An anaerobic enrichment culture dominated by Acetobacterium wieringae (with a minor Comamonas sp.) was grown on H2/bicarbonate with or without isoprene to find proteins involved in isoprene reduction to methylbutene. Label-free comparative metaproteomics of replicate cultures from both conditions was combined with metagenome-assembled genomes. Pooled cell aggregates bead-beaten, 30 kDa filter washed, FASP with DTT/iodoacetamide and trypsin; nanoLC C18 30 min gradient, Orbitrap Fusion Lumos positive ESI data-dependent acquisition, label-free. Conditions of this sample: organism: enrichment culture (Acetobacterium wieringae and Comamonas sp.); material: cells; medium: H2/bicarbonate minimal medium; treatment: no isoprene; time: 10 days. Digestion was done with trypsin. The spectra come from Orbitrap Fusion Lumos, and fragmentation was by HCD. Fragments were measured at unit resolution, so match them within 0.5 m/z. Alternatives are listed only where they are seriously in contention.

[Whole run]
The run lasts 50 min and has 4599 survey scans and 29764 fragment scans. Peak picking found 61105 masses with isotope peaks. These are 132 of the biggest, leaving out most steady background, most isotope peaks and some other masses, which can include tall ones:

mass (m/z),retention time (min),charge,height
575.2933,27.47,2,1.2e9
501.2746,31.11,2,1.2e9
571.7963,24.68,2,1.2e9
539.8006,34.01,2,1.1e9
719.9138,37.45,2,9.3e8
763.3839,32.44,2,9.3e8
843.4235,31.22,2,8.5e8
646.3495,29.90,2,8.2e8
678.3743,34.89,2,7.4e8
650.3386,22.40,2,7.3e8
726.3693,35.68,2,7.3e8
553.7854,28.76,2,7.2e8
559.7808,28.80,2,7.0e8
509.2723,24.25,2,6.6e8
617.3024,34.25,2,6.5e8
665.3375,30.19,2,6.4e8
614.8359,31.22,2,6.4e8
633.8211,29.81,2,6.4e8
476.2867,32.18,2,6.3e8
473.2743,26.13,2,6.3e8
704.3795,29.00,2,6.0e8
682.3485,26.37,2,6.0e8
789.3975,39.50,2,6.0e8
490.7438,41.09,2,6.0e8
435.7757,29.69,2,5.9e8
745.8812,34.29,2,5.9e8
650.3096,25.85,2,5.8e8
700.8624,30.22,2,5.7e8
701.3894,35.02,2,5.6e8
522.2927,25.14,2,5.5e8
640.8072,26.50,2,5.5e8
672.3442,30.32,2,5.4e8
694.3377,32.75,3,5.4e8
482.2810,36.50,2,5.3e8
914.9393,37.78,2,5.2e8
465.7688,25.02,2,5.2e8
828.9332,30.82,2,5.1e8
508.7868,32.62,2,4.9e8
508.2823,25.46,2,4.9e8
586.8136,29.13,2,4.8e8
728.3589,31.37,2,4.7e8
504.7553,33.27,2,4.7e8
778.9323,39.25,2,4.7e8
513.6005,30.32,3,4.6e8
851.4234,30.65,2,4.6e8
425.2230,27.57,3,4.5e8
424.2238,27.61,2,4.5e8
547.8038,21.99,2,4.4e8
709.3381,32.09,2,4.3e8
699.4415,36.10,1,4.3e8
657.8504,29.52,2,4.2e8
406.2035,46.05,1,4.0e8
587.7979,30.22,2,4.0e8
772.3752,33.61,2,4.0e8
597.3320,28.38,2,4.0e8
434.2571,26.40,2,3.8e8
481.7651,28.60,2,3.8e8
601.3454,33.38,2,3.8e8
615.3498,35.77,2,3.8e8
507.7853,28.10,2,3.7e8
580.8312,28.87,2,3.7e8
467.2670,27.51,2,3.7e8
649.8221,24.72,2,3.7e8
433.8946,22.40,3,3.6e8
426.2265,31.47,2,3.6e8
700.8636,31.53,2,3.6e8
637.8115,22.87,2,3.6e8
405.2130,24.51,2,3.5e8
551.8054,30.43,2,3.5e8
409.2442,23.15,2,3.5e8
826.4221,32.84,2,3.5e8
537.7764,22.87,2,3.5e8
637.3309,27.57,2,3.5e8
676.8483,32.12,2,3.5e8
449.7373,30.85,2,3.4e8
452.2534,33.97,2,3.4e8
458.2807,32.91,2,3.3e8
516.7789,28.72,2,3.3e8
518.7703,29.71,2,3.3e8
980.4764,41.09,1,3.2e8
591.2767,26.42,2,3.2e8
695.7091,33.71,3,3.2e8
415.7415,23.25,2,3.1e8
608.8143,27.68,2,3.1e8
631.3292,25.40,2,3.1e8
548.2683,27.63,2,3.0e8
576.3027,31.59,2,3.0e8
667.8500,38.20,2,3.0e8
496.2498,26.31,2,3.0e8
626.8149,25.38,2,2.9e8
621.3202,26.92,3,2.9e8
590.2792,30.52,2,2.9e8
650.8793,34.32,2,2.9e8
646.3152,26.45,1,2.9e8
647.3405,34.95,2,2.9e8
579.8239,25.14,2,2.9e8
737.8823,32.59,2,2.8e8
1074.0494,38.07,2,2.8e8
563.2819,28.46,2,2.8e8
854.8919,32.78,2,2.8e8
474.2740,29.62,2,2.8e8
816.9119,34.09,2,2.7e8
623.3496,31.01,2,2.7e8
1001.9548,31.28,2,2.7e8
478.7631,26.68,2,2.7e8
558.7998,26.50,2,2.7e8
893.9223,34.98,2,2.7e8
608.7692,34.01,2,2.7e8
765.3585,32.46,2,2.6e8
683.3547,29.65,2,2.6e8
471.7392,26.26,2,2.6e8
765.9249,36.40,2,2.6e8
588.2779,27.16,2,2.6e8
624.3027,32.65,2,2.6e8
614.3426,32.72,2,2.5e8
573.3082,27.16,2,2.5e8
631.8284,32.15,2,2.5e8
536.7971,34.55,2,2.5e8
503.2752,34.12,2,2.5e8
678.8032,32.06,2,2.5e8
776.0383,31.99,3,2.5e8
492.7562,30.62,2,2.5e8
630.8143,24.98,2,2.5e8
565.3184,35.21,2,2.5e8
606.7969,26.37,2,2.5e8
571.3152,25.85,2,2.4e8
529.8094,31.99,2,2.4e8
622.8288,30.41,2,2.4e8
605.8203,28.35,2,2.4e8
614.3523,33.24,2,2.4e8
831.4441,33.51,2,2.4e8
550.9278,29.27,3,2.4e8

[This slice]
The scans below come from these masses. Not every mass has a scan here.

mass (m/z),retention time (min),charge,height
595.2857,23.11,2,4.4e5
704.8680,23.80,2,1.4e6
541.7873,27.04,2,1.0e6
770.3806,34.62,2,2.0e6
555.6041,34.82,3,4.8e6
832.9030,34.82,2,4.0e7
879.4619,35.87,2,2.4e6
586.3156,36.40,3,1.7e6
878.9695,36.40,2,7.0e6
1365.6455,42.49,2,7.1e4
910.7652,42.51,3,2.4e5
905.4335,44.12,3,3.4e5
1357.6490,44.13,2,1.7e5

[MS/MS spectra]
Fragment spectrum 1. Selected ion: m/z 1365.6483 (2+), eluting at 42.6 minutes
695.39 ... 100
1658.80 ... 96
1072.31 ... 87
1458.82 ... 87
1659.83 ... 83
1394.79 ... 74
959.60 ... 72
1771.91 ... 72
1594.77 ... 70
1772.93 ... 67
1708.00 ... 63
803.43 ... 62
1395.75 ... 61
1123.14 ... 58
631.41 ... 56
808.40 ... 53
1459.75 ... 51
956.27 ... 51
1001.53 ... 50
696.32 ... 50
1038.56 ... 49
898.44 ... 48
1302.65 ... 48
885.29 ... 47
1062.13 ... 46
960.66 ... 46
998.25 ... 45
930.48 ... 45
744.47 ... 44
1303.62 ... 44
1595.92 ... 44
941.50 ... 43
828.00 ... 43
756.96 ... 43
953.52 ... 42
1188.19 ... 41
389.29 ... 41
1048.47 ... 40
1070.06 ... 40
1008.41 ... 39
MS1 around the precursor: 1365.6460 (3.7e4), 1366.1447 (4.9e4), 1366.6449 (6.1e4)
Suggested sequence: TSEDALADGVLSIGVDDTYLPM[Oxidation]EFR 0.90
Fragment assignments: y5 at 695.39 | y6 at 808.40 | y10 at 1302.65 | y12 at 1458.82 | y14 at 1658.80 | y15 at 1771.91 | b8 at 803.43 | b10 at 959.60 | b10-H2O at 941.50 | y5 iso1 at 696.32 | b10 iso1 at 960.66 | y10 iso1 at 1303.62 | y12 iso1 at 1459.75 | y14 iso1 at 1659.83 | y15 iso1 at 1772.93

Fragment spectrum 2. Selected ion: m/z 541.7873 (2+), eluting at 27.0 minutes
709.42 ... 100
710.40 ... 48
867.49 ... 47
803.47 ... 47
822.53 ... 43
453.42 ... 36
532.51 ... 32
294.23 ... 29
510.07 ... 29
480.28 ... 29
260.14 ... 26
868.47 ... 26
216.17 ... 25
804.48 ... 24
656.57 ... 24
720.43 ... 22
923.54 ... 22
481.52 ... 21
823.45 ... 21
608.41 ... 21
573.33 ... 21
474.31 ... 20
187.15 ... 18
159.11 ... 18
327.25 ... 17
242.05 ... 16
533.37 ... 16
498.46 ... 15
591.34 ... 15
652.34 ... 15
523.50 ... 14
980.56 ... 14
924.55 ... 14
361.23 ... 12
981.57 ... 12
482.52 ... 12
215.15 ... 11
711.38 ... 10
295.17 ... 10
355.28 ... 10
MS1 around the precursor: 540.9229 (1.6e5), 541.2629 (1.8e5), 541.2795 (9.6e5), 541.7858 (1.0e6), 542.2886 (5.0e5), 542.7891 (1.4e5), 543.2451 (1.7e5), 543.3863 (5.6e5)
Suggested sequence: SKFM[Oxidation]VIGER 0.99
Fragment assignments: y3 at 361.23 | y4 at 474.31 | y5 at 573.33 | y6 at 720.43 | y7 at 867.49 | y8^2 at 498.46 | b2 at 216.17 | b5-H2O at 591.34 | parent-H2O^2 at 532.51 | y7 iso1 at 868.47

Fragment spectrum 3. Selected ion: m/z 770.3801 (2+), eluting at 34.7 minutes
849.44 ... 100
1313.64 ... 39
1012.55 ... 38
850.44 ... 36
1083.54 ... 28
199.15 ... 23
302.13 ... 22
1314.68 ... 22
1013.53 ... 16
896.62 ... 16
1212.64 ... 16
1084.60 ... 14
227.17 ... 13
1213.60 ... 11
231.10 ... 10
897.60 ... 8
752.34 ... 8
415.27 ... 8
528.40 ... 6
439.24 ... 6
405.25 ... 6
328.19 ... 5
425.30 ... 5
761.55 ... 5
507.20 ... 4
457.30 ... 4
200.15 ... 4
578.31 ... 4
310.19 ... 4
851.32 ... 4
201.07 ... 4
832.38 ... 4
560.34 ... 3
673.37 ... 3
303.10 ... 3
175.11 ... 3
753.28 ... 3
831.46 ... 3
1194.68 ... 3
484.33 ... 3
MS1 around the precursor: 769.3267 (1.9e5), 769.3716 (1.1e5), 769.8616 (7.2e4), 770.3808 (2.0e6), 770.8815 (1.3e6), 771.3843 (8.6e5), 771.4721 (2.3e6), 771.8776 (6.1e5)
Suggested sequence: LITEAYPSMEMVR 0.99
Fragment assignments: y1 at 175.11 | y3 at 405.25 | y6 at 752.34 | y7 at 849.44 | y7^2 at 425.30 | y8 at 1012.55 | y9 at 1083.54 | y10 at 1212.64 | y11 at 1313.64 | b2 at 227.17 | b3 at 328.19 | b4 at 457.30 | b5 at 528.40 | y7-H2O at 831.46 | y7-NH3 at 832.38 | y10-H2O at 1194.68 | b3-H2O at 310.19 | b4-H2O at 439.24 | b6-H2O at 673.37 | a2 at 199.15 | parent-H2O^2 at 761.55 | y6 iso1 at 753.28 | y7 iso1 at 850.44 | y8 iso1 at 1013.53 | y9 iso1 at 1084.60 | y10 iso1 at 1213.60 | y11 iso1 at 1314.68

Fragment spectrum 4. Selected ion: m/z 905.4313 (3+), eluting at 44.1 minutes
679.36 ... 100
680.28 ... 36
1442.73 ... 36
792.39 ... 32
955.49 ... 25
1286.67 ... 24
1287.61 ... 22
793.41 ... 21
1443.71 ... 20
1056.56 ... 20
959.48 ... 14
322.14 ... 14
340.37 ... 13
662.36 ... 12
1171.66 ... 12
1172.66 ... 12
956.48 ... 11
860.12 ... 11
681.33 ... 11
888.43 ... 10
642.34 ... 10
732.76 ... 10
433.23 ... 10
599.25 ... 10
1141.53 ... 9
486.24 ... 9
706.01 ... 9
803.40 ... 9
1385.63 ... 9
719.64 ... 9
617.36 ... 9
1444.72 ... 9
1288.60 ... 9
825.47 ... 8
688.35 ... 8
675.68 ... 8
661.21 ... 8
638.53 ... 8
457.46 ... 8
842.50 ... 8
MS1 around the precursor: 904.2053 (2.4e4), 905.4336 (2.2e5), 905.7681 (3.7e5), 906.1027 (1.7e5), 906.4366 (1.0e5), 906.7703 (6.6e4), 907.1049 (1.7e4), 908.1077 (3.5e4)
Against scan 1, this peptide measures about 16.01 Da lighter. Shared peaks include that scan's b8 and b10. Shifted by that mass: scan 1's y5 to 679.36, y6 to 792.39, y10 to 1286.67, y12 to 1442.73.
Suggested sequence: TSEDALADGVLSIGVDDTYLPMEFR 0.99
Fragment assignments: y2 at 322.14 | y5 at 679.36 | y5^2 at 340.37 | y6 at 792.39 | y7 at 955.49 | y8 at 1056.56 | y9 at 1171.66 | y10 at 1286.67 | y11 at 1385.63 | y12 at 1442.73 | b4 at 433.23 | b6 at 617.36 | b7 at 688.35 | b8 at 803.40 | b10 at 959.48 | y5-NH3 at 662.36 | b5-H2O at 486.24 | b6-H2O at 599.25 | b9-H2O at 842.50 | b15-H2O^2 at 706.01 | y21^2 or b12-H2O at 1141.53 | y5 iso1 at 680.28 | y6 iso1 at 793.41 | y10 iso1 at 1287.61 | y12 iso1 at 1443.71

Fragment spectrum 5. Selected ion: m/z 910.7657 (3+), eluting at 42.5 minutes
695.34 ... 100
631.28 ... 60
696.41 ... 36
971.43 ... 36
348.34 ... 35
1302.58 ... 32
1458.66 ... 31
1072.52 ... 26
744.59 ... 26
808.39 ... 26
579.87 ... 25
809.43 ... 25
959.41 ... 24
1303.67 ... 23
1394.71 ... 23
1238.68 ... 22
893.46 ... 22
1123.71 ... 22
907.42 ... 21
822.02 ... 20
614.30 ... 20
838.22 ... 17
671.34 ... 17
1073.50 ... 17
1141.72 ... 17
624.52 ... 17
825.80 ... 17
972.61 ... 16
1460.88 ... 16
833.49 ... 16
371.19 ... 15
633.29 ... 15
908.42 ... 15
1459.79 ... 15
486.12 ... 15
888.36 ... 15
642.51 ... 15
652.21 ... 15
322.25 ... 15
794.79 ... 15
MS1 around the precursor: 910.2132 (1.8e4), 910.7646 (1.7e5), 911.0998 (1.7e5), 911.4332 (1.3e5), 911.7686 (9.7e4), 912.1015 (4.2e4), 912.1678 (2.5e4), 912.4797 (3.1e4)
Same neutral mass as scan 1, in a different charge state and at about the same time. The peaks in common include that scan's b10, y5, y6, y10 and y12.
Suggested sequence: TSEDALADGVLSIGVDDTYLPM[Oxidation]EFR 0.90
Fragment assignments: y2 at 322.25 | y5 at 695.34 | y5^2 at 348.34 | y6 at 808.39 | y7 at 971.43 | y10 at 1302.58 | y12 at 1458.66 | b10 at 959.41 | b5-H2O or y7^2 at 486.12 | y8 or b11 at 1072.52 | y5 iso1 at 696.41 | y7 iso1 at 972.61 | y10 iso1 at 1303.67 | y12 iso1 at 1459.79

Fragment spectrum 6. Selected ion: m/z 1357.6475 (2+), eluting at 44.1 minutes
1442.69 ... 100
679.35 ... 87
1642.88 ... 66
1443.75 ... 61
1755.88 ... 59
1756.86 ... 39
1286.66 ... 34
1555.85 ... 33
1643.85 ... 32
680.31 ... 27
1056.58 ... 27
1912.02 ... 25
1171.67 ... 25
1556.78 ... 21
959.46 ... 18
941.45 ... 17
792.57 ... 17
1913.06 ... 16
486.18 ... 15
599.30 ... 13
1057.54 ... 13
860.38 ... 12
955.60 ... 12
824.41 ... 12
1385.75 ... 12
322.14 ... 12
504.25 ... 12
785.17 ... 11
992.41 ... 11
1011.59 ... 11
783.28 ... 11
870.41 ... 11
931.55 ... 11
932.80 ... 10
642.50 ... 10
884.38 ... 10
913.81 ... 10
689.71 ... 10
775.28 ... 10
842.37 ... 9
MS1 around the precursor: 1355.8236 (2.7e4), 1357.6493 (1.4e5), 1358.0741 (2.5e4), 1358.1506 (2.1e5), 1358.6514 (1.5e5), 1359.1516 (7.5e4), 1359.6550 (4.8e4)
The same neutral mass as scan 4, at another charge and at about the same time. Recurring here: that scan's y5, y6, y7, y8, y9, y10, y11 and y12.
Suggested sequence: TSEDALADGVLSIGVDDTYLPMEFR 0.99
Fragment assignments: y2 at 322.14 | y5 at 679.35 | y6 at 792.57 | y7 at 955.60 | y8 at 1056.58 | y9 at 1171.67 | y10 at 1286.66 | y11 at 1385.75 | y12 at 1442.69 | y13 at 1555.85 | y14 at 1642.88 | y15 at 1755.88 | y17 at 1912.02 | b5 at 504.25 | b9 at 860.38 | b10 at 959.46 | b5-H2O at 486.18 | b6-H2O at 599.30 | b9-H2O at 842.37 | b10-H2O at 941.45 | a10 at 931.55 | y5 iso1 at 680.31 | y8 iso1 at 1057.54 | y12 iso1 at 1443.75 | y13 iso1 at 1556.78 | y14 iso1 at 1643.85 | y15 iso1 at 1756.86 | y17 iso1 at 1913.06

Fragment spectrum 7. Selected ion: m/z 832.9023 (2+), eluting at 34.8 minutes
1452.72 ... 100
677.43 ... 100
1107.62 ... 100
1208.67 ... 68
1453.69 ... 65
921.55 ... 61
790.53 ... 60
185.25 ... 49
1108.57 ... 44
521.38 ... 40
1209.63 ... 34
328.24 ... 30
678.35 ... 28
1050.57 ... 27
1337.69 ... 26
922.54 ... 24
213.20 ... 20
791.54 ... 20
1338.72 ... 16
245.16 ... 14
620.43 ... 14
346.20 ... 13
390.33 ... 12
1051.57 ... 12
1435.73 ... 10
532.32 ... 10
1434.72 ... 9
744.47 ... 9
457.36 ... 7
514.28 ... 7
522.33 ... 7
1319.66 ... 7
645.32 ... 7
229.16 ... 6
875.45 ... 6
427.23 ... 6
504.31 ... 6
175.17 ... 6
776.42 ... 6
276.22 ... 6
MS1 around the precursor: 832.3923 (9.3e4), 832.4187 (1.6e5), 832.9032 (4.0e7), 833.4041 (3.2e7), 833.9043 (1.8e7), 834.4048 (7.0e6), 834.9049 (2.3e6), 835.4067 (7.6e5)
Suggested sequence: VIDETGEMLGVMNTR 0.99
Fragment assignments: y1 at 175.17 | y2 at 276.22 | y3 at 390.33 | y4 at 521.38 | y5 at 620.43 | y6 at 677.43 | y7 at 790.53 | y8 at 921.55 | y9 at 1050.57 | y10 at 1107.62 | y11 at 1208.67 | y12 at 1337.69 | y13 at 1452.72 | b2 at 213.20 | b3 at 328.24 | b4 at 457.36 | b7 at 744.47 | b8 at 875.45 | y4-NH3 at 504.31 | y12-H2O at 1319.66 | y13-H2O at 1434.72 | y13-NH3 at 1435.73 | a2 at 185.25 | y4 iso1 at 522.33 | y6 iso1 at 678.35 | y7 iso1 at 791.54 | y8 iso1 at 922.54 | y9 iso1 at 1051.57 | y10 iso1 at 1108.57 | y11 iso1 at 1209.63 | y12 iso1 at 1338.72 | y13 iso1 at 1453.69

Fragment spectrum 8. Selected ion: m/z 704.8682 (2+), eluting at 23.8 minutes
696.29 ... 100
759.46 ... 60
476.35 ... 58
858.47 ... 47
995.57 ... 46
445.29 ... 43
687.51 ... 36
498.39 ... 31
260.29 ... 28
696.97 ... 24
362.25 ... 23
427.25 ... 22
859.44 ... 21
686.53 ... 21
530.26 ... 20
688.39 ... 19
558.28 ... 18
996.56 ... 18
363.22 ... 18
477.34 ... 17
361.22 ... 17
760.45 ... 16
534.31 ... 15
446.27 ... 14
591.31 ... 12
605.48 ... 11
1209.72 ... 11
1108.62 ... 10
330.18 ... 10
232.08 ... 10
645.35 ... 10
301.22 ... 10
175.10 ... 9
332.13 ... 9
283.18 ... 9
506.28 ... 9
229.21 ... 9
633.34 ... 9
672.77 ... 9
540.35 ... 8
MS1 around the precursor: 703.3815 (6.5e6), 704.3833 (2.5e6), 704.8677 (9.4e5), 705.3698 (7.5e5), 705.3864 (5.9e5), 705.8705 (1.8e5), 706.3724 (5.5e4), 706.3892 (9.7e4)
Suggested sequence: QATLHVANQEAAR 0.99
Fragment assignments: y1 at 175.10 | y4 at 446.27 | y6 at 688.39 | y7 at 759.46 | y8 at 858.47 | y9 at 995.57 | y9^2 at 498.39 | y10 at 1108.62 | y11 at 1209.72 | y11^2 at 605.48 | b3 at 301.22 | b7^2 at 361.22 | y2-NH3 at 229.21 | b3-H2O at 283.18 | b5-NH3 at 534.31 | b6-NH3 at 633.34 | parent-H2O^2 at 696.29 | y7 iso1 at 760.45 | y8 iso1 at 859.44 | y9 iso1 at 996.56

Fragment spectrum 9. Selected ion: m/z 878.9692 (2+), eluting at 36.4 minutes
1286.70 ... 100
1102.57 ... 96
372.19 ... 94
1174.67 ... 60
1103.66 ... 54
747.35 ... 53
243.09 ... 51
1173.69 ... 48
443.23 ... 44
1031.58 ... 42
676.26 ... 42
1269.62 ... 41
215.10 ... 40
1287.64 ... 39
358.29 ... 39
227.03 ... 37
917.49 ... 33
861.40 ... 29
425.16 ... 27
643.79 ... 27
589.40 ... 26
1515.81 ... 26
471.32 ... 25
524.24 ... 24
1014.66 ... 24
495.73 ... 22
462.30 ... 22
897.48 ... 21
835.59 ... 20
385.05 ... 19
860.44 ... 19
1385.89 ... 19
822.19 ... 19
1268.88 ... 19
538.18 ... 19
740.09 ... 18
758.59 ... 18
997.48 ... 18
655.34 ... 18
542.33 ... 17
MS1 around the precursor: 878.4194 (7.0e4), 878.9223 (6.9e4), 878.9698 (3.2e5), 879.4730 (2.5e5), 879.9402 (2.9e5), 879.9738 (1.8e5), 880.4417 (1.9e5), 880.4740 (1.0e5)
Suggested sequence: IEEVLAANGIASLEEAK 0.99
Fragment assignments: y5 at 589.40 | y6 at 676.26 | y7 at 747.35 | y8 at 860.44 | y9 at 917.49 | y10 at 1031.58 | y11 at 1102.57 | y12 at 1173.69 | y13 at 1286.70 | y13^2 at 643.79 | y14 at 1385.89 | b2 at 243.09 | b3 at 372.19 | b4 at 471.32 | b6 at 655.34 | b9 at 897.48 | a2 at 215.10 | a4 at 443.23 | y11 iso1 at 1103.66 | y13 iso1 at 1287.64

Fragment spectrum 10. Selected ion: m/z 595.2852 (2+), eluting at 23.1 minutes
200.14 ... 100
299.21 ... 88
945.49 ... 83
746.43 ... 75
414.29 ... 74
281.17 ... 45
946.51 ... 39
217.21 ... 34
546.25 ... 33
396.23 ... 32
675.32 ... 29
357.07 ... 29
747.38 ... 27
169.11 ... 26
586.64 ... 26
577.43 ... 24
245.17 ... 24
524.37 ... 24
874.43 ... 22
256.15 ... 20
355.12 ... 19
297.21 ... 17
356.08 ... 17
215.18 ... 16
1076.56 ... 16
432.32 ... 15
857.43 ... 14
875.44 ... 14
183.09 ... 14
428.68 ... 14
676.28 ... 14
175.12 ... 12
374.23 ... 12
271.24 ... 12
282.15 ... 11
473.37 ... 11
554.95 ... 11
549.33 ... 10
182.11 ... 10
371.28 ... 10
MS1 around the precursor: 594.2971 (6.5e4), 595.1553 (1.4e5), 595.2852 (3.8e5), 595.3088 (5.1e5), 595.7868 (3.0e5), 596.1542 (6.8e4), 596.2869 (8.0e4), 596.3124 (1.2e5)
Suggested sequence: IMAQAEGDAQR 0.99
Fragment assignments: y1 at 175.12 | y3 at 374.23 | y5 at 546.25 | y6 at 675.32 | y7 at 746.43 | y8 at 874.43 | y9 at 945.49 | y9^2 at 473.37 | y10 at 1076.56 | b2 at 245.17 | y8-NH3 at 857.43 | y8-H2O^2 at 428.68 | a2 at 217.21 | parent-H2O^2 at 586.64 | y6 iso1 at 676.28 | y7 iso1 at 747.38 | y8 iso1 at 875.44 | y9 iso1 at 946.51

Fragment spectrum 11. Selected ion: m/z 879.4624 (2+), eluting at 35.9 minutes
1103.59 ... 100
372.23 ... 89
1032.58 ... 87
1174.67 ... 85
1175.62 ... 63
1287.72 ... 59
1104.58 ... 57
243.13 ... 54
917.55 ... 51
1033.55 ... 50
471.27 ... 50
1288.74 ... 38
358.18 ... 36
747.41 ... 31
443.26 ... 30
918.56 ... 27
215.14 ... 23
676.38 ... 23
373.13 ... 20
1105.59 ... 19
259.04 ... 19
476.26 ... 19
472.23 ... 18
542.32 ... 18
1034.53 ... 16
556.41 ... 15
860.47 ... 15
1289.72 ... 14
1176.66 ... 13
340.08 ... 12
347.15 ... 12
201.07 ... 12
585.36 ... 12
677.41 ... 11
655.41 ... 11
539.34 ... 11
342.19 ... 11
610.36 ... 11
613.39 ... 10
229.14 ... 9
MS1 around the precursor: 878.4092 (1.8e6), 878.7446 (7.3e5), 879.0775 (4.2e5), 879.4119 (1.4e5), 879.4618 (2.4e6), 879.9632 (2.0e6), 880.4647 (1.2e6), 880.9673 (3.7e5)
Relative to scan 9, this peptide measures about 0.99 Da heavier. Shared peaks include that scan's b2, b3, b4, b6, y6, y7, y8 and y9.
Suggested sequence: IEEVLAAN[Deamidated]GIASLEEAK 0.98
Fragment assignments: y3 at 347.15 | y4 at 476.26 | y6 at 676.38 | y7 at 747.41 | y8 at 860.47 | y9 at 917.55 | y10 at 1032.58 | y11 at 1103.59 | y12 at 1174.67 | y13 at 1287.72 | b2 at 243.13 | b3 at 372.23 | b4 at 471.27 | b6 at 655.41 | y2-NH3 at 201.07 | a2 at 215.14 | a4 at 443.26 | a5 at 556.41 | b3 iso1 at 373.13 | b4 iso1 at 472.23 | y6 iso1 at 677.41 | y9 iso1 at 918.56 | y10 iso1 at 1033.55 | y11 iso1 at 1104.58 | y12 iso1 at 1175.62 | y13 iso1 at 1288.74

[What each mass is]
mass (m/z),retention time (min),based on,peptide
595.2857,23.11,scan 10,IMAQAEGDAQR
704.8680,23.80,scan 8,QATLHVANQEAAR
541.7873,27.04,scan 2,SKFM[Oxidation]VIGER
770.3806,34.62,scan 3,LITEAYPSMEMVR
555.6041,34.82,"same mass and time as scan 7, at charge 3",VIDETGEMLGVMNTR
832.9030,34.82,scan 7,VIDETGEMLGVMNTR
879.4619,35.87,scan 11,IEEVLAAN[Deamidated]GIASLEEAK
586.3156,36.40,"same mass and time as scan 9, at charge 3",IEEVLAANGIASLEEAK
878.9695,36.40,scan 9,IEEVLAANGIASLEEAK
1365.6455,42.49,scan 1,TSEDALADGVLSIGVDDTYLPM[Oxidation]EFR
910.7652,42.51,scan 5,TSEDALADGVLSIGVDDTYLPM[Oxidation]EFR
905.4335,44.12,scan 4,TSEDALADGVLSIGVDDTYLPMEFR
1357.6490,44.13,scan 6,TSEDALADGVLSIGVDDTYLPMEFR